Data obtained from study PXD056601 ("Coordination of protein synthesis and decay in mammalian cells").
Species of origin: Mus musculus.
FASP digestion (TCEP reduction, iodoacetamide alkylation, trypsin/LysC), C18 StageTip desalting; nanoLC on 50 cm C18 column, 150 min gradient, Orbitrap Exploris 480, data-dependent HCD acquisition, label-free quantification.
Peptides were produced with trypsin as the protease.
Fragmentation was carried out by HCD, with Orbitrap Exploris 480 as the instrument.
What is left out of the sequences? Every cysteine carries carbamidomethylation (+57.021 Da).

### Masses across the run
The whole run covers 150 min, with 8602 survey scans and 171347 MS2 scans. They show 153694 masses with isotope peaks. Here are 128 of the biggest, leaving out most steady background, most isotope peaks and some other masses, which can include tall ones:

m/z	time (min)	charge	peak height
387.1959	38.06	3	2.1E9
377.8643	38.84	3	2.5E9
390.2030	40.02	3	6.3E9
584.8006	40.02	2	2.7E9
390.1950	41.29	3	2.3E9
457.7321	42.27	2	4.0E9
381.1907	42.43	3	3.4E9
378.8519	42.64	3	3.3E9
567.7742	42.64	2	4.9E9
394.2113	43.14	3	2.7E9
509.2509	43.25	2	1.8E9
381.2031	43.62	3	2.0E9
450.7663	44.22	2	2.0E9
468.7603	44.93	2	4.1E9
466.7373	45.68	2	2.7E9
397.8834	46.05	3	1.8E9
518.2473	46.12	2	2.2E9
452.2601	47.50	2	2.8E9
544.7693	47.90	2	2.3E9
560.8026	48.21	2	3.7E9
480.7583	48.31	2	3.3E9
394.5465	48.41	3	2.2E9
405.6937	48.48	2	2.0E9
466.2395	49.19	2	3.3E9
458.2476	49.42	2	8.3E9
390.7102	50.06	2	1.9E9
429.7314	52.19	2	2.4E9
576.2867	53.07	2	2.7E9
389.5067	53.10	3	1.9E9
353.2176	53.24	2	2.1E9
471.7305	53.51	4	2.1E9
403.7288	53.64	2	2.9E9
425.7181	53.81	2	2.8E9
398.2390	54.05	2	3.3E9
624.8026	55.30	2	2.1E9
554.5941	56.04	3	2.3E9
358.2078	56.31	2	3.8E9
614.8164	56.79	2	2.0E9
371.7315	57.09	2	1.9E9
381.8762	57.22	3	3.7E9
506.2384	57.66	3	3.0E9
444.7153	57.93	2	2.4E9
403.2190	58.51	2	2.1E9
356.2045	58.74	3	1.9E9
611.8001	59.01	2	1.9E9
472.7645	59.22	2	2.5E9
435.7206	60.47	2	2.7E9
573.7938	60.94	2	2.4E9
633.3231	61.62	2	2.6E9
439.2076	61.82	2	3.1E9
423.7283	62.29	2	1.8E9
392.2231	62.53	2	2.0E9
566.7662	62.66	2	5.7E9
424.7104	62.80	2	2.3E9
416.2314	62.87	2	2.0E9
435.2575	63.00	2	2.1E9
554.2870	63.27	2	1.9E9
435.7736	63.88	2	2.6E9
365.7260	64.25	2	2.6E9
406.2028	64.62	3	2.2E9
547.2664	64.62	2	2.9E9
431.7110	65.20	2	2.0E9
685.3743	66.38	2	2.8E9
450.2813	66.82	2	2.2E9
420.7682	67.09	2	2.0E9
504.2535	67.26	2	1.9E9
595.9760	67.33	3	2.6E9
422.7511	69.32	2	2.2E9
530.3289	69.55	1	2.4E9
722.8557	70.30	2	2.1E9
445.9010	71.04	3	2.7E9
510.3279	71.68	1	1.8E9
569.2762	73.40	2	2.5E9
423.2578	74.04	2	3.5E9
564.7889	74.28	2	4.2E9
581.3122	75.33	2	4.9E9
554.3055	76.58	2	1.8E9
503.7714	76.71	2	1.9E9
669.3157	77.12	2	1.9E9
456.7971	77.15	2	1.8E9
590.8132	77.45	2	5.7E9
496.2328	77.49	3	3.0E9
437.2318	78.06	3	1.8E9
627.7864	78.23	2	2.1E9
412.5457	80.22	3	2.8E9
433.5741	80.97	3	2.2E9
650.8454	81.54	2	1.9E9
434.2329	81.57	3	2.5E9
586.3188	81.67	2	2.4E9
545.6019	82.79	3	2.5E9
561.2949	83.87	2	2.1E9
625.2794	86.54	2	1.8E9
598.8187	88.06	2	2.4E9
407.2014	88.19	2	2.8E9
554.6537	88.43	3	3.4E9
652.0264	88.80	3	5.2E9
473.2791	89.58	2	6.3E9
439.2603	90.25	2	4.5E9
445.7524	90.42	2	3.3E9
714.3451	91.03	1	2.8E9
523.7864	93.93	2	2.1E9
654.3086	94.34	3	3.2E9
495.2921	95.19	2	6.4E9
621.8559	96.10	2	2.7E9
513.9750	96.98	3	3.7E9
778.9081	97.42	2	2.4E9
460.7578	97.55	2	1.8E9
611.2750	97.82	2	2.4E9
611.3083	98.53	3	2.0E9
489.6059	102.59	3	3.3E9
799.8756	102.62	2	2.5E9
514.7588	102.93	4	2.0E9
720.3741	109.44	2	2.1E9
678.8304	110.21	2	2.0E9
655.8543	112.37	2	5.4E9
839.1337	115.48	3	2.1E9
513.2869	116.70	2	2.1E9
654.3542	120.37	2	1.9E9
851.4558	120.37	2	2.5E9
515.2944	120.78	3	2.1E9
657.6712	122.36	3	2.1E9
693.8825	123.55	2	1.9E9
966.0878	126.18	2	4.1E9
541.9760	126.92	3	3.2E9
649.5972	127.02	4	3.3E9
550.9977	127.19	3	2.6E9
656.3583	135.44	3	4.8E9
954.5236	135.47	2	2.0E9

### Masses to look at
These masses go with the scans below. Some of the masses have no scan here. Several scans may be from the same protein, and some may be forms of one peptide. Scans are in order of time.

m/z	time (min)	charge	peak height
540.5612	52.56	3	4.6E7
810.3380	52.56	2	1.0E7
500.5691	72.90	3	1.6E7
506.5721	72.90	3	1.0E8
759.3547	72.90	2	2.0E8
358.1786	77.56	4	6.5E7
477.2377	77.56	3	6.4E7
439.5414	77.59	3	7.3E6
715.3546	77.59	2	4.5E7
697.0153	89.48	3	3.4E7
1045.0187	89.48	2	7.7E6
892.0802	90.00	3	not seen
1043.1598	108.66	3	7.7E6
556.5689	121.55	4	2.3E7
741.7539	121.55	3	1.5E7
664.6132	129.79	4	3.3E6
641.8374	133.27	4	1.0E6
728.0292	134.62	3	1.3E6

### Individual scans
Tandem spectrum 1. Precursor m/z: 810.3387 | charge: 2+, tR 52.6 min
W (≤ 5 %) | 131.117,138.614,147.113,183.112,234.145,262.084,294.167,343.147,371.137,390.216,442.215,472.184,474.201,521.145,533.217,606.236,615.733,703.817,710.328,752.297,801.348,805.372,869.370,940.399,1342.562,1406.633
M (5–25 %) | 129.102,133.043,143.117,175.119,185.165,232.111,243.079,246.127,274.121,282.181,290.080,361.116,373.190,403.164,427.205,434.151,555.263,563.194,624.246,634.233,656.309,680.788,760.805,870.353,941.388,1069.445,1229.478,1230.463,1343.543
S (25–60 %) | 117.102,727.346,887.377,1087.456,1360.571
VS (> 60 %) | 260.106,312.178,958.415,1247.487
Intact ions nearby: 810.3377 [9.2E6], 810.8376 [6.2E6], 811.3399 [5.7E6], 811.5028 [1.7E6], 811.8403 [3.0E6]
Hits:
1. VCLCEACATQDHR, 99%
Protein: E3 ubiquitin-protein ligase TRIM47 (Trim47, Q8C0E3)
Identified fragments:
imm C(cam) 133.043
y1 175.119
a2 232.111
internal CL-CO 246.127
b2 260.106
internal CE-CO 262.084
internal CL 274.121
internal CE 290.080
y2-H2O 294.167
y2 312.178
internal CEA 361.116
b3 373.190
internal LCE 403.164
y3 427.205
internal CLC 434.151
internal LCEA 474.201
internal CEAC 521.145
b4 533.217
y4 555.263
internal CLCE 563.194
y10-NH3++ 615.733
y10++ 624.246
y5 656.309
y11++ 680.788
y6 727.346
y12-NH3++ 752.297
y12++ 760.805
y7-H2O 869.370
y7-NH3 870.353
y7 887.377
y8-H2O 940.399
y8-NH3 941.388
y8 958.415
y9-H2O 1069.445
y9 1087.456
y10-H2O 1229.478
y10-NH3 1230.463
y10 1247.487
y11-H2O 1342.562
y11-NH3 1343.543
y11 1360.571

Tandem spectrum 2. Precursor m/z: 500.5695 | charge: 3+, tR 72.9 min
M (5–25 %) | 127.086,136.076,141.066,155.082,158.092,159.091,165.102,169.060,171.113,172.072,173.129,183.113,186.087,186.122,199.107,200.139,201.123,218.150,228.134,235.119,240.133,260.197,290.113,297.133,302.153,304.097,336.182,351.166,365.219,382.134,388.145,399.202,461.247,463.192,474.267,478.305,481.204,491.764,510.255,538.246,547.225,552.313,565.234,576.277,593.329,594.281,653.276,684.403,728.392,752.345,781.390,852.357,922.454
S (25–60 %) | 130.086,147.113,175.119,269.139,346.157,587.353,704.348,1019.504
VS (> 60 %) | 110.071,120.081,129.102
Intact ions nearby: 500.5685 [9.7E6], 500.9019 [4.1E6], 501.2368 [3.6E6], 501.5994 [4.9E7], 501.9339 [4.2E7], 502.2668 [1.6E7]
Hits:
1. HPESNT[Dehydrated]AGMDIFAK, 70%
2. HPE[Dehydrated]SNTAGMDIFAK, 10%
3. HPES[Dehydrated]NTAGMDIFAK, 5%
Positional isomers that this scan does not fully resolve.
Protein: Chloride intracellular channel protein 4 (Clic4, Q9QYB1)
Identified fragments for the leading candidate:
imm H 110.071
imm F 120.081
y1-H2O 129.102
y1-NH3 130.086
y1 147.113
y3++ 183.113
y2-H2O 200.139
y2-NH3 201.123
y2 218.150
b2 235.119
internal GMD 304.097
y3 365.219
y4 478.305
b5-H2O 547.225
b5 565.234
y5 593.329
y7 781.390

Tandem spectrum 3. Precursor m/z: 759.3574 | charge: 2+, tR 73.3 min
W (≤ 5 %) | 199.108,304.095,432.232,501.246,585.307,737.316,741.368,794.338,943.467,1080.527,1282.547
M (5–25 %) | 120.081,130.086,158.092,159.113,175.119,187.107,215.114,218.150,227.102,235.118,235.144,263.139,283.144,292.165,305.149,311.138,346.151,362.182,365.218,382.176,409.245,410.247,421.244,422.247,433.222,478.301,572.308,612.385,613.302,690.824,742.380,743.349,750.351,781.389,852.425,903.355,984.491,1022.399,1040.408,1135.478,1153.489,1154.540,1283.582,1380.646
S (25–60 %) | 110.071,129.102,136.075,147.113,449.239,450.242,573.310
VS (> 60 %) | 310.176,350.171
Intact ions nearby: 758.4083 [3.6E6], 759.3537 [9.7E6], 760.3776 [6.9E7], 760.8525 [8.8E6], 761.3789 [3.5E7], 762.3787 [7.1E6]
Hits:
1. HPESNTAGMDIFAK, 99%
Protein: Chloride intracellular channel protein 4 (Clic4, Q9QYB1)
Identified fragments:
imm H 110.071
imm F 120.081
y1-H2O 129.102
y1-NH3 130.086
y1 147.113
y2 218.150
b2 235.118
internal GMD 304.095
b3-H2O 346.151
y3 365.218
y4 478.301
y13++ 690.824
b7 737.316
precursor-H2O++ 750.351
y7 781.389
b8 794.338
y8 852.425
b10-H2O 1022.399
b10 1040.408
b11-H2O 1135.478
b11 1153.489
y11 1154.540
b12-H2O 1282.547
y12 1283.582
y13 1380.646

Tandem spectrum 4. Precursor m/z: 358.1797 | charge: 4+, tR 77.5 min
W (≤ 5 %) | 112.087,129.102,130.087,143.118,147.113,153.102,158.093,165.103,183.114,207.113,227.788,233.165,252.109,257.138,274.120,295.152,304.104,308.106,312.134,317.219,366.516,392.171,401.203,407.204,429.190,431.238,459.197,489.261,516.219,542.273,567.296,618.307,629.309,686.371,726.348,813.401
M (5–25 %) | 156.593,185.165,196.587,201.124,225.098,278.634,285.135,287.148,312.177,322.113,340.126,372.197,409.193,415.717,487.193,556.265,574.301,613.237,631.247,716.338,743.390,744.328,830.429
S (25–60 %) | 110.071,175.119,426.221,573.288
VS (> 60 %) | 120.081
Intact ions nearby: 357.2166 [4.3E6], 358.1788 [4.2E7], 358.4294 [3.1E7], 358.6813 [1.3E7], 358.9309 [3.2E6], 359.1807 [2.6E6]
Hits:
1. LDSHFSGLFNHR, 99%
Protein: E3 ubiquitin-protein ligase TRIM47 (Trim47, Q8C0E3)
Identified fragments:
imm H 110.071
imm R-NH3 112.087
imm F 120.081
y2++ 156.593
y1-NH3 158.093
y1 175.119
a2 201.124
internal SH 225.098
internal NH 252.109
internal HF-CO 257.138
y4-NH3++ 278.634
internal HF 285.135
y4++ 287.148
y2-NH3 295.152
y2 312.177
internal DSH-H2O 322.113
internal DSH 340.126
y6++ 372.197
y10+++ 401.203
y7-NH3++ 407.204
y3-NH3 409.193
y7++ 415.717
y3 426.221
internal HFSG 429.190
internal SHFS 459.197
internal DSHF 487.193
y4-NH3 556.265
y4 573.288
y5 686.371
a7 716.338
y6 743.390
b7 744.328
y7-NH3 813.401
y7 830.429

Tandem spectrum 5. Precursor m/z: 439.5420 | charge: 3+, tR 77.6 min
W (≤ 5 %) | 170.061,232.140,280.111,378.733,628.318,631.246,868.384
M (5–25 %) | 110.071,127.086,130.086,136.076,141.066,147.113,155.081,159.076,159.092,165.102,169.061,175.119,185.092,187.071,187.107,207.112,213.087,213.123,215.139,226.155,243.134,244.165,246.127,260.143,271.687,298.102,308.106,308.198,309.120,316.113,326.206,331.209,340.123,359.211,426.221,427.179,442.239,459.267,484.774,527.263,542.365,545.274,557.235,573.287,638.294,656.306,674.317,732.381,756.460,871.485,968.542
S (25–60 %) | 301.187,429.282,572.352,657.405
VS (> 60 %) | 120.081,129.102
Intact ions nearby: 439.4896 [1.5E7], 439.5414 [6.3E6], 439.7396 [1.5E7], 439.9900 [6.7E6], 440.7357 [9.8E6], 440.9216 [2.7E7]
Against scan 4, this peptide measures about 113.09 Da lighter. Recurring here: scan 4's y1, y3 and y4. Moved by the same mass: scan 4's b7 to 631.246 (b6 here).
Hits:
1. DSHFSGLFNHR, 65%
Protein: E3 ubiquitin-protein ligase TRIM47 (Trim47, Q8C0E3), if the peptide is right
Identified fragments:
imm H 110.071
imm F 120.081
y1 175.119
b3 340.123
y3 426.221
y4 573.287
b6 631.246

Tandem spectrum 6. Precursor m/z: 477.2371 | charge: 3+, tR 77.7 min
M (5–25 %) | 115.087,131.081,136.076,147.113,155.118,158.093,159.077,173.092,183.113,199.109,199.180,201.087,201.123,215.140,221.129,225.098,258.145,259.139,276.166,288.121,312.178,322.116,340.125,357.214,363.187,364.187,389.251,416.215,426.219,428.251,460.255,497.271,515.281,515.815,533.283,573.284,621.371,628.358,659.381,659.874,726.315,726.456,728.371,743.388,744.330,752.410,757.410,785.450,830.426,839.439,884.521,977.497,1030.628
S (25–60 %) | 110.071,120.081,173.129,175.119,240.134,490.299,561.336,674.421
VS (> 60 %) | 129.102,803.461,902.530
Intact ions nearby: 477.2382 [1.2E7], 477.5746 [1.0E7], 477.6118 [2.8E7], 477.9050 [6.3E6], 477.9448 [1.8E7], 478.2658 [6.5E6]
Same neutral mass as scan 4, in a different charge state and at about the same time. Recurring here: scan 4's b7, y1, y2, y3, y4, y6 and y7.
Hits:
1. LDSHFSGLFNHR, 99%
Protein: E3 ubiquitin-protein ligase TRIM47 (Trim47, Q8C0E3)
Identified fragments:
imm H 110.071
imm F 120.081
y1-NH3 158.093
y1 175.119
a2 201.123
internal SGL-H2O 240.134
internal SGL 258.145
y2 312.178
internal DSH-H2O 322.116
internal DSH 340.125
y3 426.219
y4 573.284
b7-H2O 726.315
y6 743.388
b7 744.330
y7 830.426
y8 977.497

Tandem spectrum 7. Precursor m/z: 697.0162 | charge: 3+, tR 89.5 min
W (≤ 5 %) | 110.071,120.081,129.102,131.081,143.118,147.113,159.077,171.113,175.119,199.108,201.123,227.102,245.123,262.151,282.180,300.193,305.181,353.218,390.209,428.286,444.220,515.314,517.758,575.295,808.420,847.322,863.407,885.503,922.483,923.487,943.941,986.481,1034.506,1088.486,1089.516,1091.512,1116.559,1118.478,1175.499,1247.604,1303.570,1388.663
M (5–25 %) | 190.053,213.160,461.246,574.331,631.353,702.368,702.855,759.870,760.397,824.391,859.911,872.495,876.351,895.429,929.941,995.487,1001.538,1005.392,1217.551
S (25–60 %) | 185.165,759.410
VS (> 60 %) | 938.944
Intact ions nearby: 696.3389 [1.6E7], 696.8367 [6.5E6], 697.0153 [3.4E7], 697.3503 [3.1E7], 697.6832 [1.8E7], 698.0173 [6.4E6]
Hits:
1. VLSAAEDRMDELGAGIAQSR, 99%
Protein: E3 ubiquitin-protein ligase TRIM47 (Trim47, Q8C0E3)
Identified fragments:
internal SA-CO 131.081
internal LG-CO 143.118
internal SA 159.077
internal LG 171.113
y1 175.119
a2 185.165
internal LS 201.123
b2 213.160
y2-NH3 245.123
y2 262.151
b3-H2O 282.180
b3 300.193
b4-H2O 353.218
y3 390.209
y4-NH3 444.220
y4 461.246
y5 574.331
y6 631.353
y8 759.410
y14++ 759.870
y15++ 824.391
y16++ 859.911
y9 872.495
y17++ 895.429
y18-H2O++ 929.941
y18++ 938.944
y19-H2O++ 986.481
y19++ 995.487
y10 1001.538
y11 1116.559
b11 1217.551
y12 1247.604

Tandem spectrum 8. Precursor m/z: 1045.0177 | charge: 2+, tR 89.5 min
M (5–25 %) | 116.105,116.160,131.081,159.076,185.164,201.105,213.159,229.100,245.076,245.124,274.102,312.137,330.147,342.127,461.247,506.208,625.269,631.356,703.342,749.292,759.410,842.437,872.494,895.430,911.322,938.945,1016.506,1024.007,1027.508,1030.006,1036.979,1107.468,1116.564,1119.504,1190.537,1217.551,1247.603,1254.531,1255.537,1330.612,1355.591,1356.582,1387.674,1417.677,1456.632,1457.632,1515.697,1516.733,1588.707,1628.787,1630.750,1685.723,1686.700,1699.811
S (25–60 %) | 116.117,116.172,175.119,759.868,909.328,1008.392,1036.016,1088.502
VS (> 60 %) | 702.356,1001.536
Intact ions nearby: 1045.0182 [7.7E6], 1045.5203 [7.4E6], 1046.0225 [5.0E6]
The same neutral mass as scan 7, at another charge and at about the same time. The peaks in common include scan 7's y8, y9, y10, y11, y12, y14++, y17++ and y18++.
Hits:
1. VLSAAEDRMDELGAGIAQSR, 99%
Protein: E3 ubiquitin-protein ligase TRIM47 (Trim47, Q8C0E3)
Identified fragments:
y1 175.119
a2 185.164
b2 213.159
internal ED 245.076
y2-NH3 245.124
y4 461.247
y6 631.356
y13++ 702.356
y8 759.410
y14++ 759.868
b8 842.437
y9 872.494
y17++ 895.430
y18++ 938.945
y10 1001.536
precursor-H2O++ 1036.016
b10 1088.502
y11 1116.564
b11 1217.551
y12 1247.603
b12 1330.612
b15 1515.697
b16 1628.787
y15-NH3 1630.750
b17 1699.811
Probably co-isolated: SADEPMTTFVVCNECGNR, 2+, precursor 1043.93. Ions: b2 159.076, b3 274.102, y7 909.328, y8 1008.392, y9 1107.468, y10 1254.531, y12 1456.632

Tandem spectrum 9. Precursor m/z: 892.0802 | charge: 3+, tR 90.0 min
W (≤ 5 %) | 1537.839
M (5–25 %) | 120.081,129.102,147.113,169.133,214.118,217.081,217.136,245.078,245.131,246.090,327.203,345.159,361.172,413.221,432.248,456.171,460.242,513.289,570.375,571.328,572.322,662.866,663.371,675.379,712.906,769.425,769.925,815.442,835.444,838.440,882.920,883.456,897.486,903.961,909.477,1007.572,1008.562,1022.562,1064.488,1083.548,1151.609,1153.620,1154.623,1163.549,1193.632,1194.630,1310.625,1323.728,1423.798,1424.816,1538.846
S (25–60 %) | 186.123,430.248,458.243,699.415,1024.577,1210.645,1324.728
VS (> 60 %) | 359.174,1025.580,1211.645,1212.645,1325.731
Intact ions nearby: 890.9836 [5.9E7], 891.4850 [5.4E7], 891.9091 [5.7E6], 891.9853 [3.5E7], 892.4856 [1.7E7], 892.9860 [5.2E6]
Hits:
1. DEFTNTCPSDKEVEIAYSDVAKR, 90%
Protein: Chloride intracellular channel protein 4 (Clic4, Q9QYB1)
Identified fragments:
imm F 120.081
a2 217.081
b2 245.078
y6 675.379
y7 838.440
y16++ 903.961
y8 909.477
y9 1022.562
y10 1151.609
Probably co-isolated: IMNVIGEPIDERGPIK, 2+, precursor 890.98. Ions: y1 147.113, b2 245.131, b3 359.174, b4 458.243, y5 570.375, b5 571.328, y6 699.415, y9 1024.577, y10 1153.620, y11 1210.645, y12 1323.728

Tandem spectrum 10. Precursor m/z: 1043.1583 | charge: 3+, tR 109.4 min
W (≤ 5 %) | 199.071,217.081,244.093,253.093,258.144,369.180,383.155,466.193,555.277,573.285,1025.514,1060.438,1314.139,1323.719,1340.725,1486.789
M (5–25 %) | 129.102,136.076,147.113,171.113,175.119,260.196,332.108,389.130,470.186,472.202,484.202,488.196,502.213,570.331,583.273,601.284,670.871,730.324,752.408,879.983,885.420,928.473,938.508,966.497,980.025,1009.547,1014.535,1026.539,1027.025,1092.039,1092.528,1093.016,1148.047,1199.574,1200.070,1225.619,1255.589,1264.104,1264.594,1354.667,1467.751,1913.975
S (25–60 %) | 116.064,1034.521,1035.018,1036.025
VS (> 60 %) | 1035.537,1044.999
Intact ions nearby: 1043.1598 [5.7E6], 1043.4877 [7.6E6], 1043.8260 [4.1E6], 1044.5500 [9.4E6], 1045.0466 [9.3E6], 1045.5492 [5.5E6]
Hits:
1. LGSEDVESQDPDSTSLLESEAPRDYFLK, 99%
Protein: E3 ubiquitin-protein ligase TRIM47 (Trim47, Q8C0E3)
Identified fragments:
y1-H2O 129.102
imm Y 136.076
y1 147.113
b2 171.113
b3 258.144
y2 260.196
internal SED 332.108
b4-H2O 369.180
internal GSED 389.130
b5-H2O 484.202
internal PDSTS 488.196
b5 502.213
y4 570.331
a6 573.285
b6-H2O 583.273
b6 601.284
b7 730.324
y16++ 928.473
y7 938.508
y8 1009.547
y18-H2O++ 1025.514
y18++ 1034.521
y18++ iso1 1035.018
b10 1060.438
y19++ 1092.039
y21++ 1199.574
y21++ iso1 1200.070
y10 1225.619
y22-NH3++ 1255.589
y22++ 1264.104
y11 1354.667
y12 1467.751

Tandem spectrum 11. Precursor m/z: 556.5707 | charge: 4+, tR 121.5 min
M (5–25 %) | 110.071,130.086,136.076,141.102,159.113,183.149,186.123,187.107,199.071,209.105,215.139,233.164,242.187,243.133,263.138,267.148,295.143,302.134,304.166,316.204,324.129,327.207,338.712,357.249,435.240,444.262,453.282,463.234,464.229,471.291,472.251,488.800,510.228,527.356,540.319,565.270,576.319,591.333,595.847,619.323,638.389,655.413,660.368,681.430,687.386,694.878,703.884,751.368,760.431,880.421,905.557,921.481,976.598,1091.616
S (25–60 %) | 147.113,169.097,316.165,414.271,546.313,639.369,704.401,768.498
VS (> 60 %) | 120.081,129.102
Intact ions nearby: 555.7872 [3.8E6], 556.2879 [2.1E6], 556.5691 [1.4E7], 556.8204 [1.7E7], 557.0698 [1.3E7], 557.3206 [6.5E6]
Hits:
1. LKPAFFLESVDAHLQIGPLK, 99%
Protein: E3 ubiquitin-protein ligase TRIM47 (Trim47, Q8C0E3)
Identified fragments:
imm H 110.071
imm F 120.081
y1-H2O 129.102
y1-NH3 130.086
internal PA-CO 141.102
y1 147.113
internal SV-CO 159.113
internal PA 169.097
internal SV 187.107
internal AH 209.105
internal LE-CO 215.139
b2 242.187
internal LE 243.133
internal FF-CO 267.148
internal FF 295.143
internal SVD 302.134
internal PAF 316.165
internal DAH 324.129
y3 357.249
y4 414.271
internal KPAF 444.262
y8++ 453.282
internal PAFF 463.234
y9++ 488.800
y5 527.356
b5-NH3 540.319
y10++ 546.313
internal PAFFL 576.319
y11++ 595.847
y6-NH3 638.389
y12++ 639.369
y6 655.413
b6-NH3 687.386
y13-H2O++ 694.878
y13++ 703.884
y14++ 760.431
y7 768.498
y8 905.557
y9 976.598
y10 1091.616

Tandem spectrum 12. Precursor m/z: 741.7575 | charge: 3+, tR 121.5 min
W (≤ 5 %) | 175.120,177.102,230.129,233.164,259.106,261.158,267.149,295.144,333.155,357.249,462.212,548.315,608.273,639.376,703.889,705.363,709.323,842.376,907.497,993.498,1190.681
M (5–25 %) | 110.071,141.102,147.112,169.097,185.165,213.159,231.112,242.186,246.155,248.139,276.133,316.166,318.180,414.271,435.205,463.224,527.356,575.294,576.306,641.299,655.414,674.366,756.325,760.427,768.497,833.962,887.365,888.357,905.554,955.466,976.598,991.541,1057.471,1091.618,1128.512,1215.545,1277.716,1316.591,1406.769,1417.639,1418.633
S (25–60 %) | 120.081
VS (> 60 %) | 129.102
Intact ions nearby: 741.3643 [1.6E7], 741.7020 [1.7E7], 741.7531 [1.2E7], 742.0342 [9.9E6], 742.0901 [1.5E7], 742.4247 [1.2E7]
Same neutral mass as scan 11, at another charge and at about the same time. The peaks in common include that scan's y5, y6, y7, y8, y9, y10, y13++ and y14++.
Hits:
1. LKPAFFLESVDAHLQIGPLK, 99%
Protein: E3 ubiquitin-protein ligase TRIM47 (Trim47, Q8C0E3)
Identified fragments:
imm H 110.071
imm F 120.081
y1-H2O 129.102
y1 147.112
b2 242.186
internal PAF 316.166
y3 357.249
y4 414.271
y5 527.356
y6 655.414
y13++ 703.889
internal PAFFLE 705.363
y14++ 760.427
y7 768.497
y15++ 833.962
y8 905.554
y16++ 907.497
y9 976.598
y18++ 991.541
y10 1091.618
y11 1190.681
y12 1277.716
y13 1406.769
Probably co-isolated: QFGFIVLTTSAGIMDHEEAR, 3+, precursor 741.37. Ions: y1 175.120, y2 246.155, b2 276.133, b3 333.155, y5 641.299, y6 756.325, y7 887.365, y9 1057.471, y10 1128.512, y11 1215.545, y12 1316.591, y13 1417.639

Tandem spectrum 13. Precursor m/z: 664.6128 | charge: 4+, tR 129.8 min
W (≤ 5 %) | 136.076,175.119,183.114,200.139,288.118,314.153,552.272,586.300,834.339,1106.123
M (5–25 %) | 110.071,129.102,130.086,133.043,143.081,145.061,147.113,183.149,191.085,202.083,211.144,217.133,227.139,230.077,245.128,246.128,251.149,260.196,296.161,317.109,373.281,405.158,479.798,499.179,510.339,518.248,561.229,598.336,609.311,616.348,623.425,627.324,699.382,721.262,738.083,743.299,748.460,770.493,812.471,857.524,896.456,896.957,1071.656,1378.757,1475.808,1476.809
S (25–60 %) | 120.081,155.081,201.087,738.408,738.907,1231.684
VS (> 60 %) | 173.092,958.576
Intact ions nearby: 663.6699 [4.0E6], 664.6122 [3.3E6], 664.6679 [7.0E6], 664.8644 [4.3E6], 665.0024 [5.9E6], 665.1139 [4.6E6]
Hits:
1. [Acetyl]-ALSMPLNGLKEEDKEPLIELFVK, 60%
Protein: Chloride intracellular channel protein 4 (Clic4, Q9QYB1), if the peptide is right
Identified fragments:
imm F 120.081
y1-H2O 129.102
y1-NH3 130.086
y1 147.113
b2 227.139
b3-H2O 296.161
y8++ 479.798
y6 748.460
y19++ 1106.123
Probably co-isolated: AESGGDPFCITSFLHLLK, 3+, precursor 664.67. Ions: b2 201.087, y2 260.196, b3 288.118, y3 373.281, y4 510.339, y5 623.425, y6 770.493, y7 857.524, y8 958.576, y9 1071.656, y10 1231.684, y11 1378.757, y12 1475.808

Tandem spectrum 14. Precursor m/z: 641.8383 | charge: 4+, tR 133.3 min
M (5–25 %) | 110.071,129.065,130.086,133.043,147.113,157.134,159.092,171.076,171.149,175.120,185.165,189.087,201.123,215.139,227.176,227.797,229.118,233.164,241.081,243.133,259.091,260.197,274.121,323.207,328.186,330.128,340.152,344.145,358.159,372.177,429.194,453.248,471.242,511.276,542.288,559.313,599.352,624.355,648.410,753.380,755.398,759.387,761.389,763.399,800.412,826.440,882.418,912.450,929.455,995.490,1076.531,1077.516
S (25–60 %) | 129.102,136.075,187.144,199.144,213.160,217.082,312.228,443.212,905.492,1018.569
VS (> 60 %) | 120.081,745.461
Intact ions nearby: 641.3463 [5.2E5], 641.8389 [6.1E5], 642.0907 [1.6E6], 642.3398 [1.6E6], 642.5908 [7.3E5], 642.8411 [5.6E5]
Hits:
1. TDVNKIEEFLEEVLCPPKYLK, 99%
Protein: Chloride intracellular channel protein 4 (Clic4, Q9QYB1)
Identified fragments:
imm F 120.081
y1-H2O 129.102
y1-NH3 130.086
imm C(cam) 133.043
imm Y 136.075
y1 147.113
a2 189.087
b2 217.082
y2 260.197
internal PPK 323.207
internal EEV-H2O 340.152
internal EEV 358.159
internal IEE 372.177
y7++ 453.248
internal LEEV 471.242
internal PPKYL 599.352
y5 648.410
y6 745.461
b7 800.412
y7 905.492
b8 929.455
y8 1018.569
b9 1076.531

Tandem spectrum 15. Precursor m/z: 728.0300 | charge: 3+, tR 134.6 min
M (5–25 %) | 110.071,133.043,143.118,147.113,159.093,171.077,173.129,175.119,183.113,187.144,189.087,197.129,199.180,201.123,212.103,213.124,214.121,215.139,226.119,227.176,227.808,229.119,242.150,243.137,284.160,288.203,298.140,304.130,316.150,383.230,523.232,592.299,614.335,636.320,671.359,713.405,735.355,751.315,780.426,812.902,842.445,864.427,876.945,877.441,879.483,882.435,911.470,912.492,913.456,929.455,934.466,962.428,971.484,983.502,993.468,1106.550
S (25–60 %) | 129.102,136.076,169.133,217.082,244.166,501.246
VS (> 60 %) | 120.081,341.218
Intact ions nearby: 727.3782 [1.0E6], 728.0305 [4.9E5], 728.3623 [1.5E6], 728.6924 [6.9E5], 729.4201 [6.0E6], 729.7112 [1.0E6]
Relative to scan 14, the neutral mass is about 382.26 Da lighter. Shared peaks include that scan's b2, b8 and y1.
Hits:
1. TDVNKIEEFLEEVLCPPK, carrying a sodium ion in place of a proton (+21.982 Da) at an undetermined site, 90%
Protein: Chloride intracellular channel protein 4 (Clic4, Q9QYB1)
Identified fragments:
imm F 120.081
y1-H2O 129.102
imm C(cam) 133.043
y1 147.113
a2 189.087
internal EV-CO 201.123
b2 217.082
internal EV 229.119
y2 244.166
b3-H2O 298.140
b3 316.150
y3 341.218
y4 501.246
y5 614.335
y6 713.405
y13++ 812.902
y7 842.445
y14++ 876.945
y14++ iso1 877.441
b8 929.455
y16++ 983.502
y8 993.468
y9 1106.550

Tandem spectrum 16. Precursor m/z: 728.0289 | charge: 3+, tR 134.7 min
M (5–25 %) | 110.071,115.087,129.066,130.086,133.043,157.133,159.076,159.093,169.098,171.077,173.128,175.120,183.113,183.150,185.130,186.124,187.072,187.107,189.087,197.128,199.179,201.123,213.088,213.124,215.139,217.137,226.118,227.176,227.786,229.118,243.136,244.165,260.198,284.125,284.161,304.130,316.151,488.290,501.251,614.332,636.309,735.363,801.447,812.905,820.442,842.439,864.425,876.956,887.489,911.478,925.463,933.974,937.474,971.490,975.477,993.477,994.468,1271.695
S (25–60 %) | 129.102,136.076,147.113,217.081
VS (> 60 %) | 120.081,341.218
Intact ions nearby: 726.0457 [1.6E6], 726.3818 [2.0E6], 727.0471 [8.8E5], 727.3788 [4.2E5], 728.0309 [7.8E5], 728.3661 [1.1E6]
The same precursor as scan 15 and at about the same time. Recurring here: scan 15's y2, y3, y4, y5, y7, y8, y13++ and y14++.
Hits:
1. TDVNKIEEFLEEVLCPPK with a sodium ion in place of a proton (+21.982 Da) (unlocalised), 90%
Protein: Chloride intracellular channel protein 4 (Clic4, Q9QYB1)
Identified fragments:
imm F 120.081
y1-H2O 129.102
y1-NH3 130.086
imm C(cam) 133.043
y1 147.113
a2 189.087
b2 217.081
y2 244.165
b3 316.151
y3 341.218
y4 501.251
y5 614.332
y13++ 812.905
y7 842.439
y14++ 876.956
y15-NH3++ 925.463
y15++ 933.974
y8-H2O 975.477
y8 993.477

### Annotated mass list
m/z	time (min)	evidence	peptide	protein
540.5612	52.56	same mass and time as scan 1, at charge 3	VCLCEACATQDHR	Trim47
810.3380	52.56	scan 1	VCLCEACATQDHR	Trim47
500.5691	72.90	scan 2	HPESNT[Dehydrated]AGMDIFAK (site uncertain)	Clic4
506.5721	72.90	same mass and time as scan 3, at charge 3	HPESNTAGMDIFAK	Clic4
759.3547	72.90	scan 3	HPESNTAGMDIFAK	Clic4
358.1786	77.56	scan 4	LDSHFSGLFNHR	Trim47
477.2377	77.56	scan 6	LDSHFSGLFNHR	Trim47
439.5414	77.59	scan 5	DSHFSGLFNHR (uncertain)	Trim47, if the peptide is right
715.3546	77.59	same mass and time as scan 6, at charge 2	LDSHFSGLFNHR	Trim47
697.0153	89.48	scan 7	VLSAAEDRMDELGAGIAQSR	Trim47
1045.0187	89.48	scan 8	VLSAAEDRMDELGAGIAQSR	Trim47
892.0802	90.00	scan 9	DEFTNTCPSDKEVEIAYSDVAKR	Clic4
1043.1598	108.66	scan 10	LGSEDVESQDPDSTSLLESEAPRDYFLK	Trim47
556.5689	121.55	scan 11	LKPAFFLESVDAHLQIGPLK	Trim47
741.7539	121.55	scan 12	LKPAFFLESVDAHLQIGPLK	Trim47
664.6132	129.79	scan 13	[Acetyl]-ALSMPLNGLKEEDKEPLIELFVK (uncertain)	Clic4, if the peptide is right
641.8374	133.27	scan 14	TDVNKIEEFLEEVLCPPKYLK	Clic4
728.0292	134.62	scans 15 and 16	TDVNKIEEFLEEVLCPPK plus a sodium ion in place of a proton (+21.982 Da), site not determined	Clic4

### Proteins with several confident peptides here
- Scans 1, 4, 6, 7, 8, 10, 11 and 12: 5 peptides of E3 ubiquitin-protein ligase TRIM47 (Trim47, Q8C0E3). These scans cover residues 202-214, 235-254, 401-428 and 600-631 of its 641 residues. Scan 5 may belong here too.
- Scans 2, 3, 9, 14, 15 and 16: 4 peptides of Chloride intracellular channel protein 4 (Clic4, Q9QYB1). These scans cover residues 86-106, 111-124 and 228-250 of its 253 residues. Scan 13 may belong here too.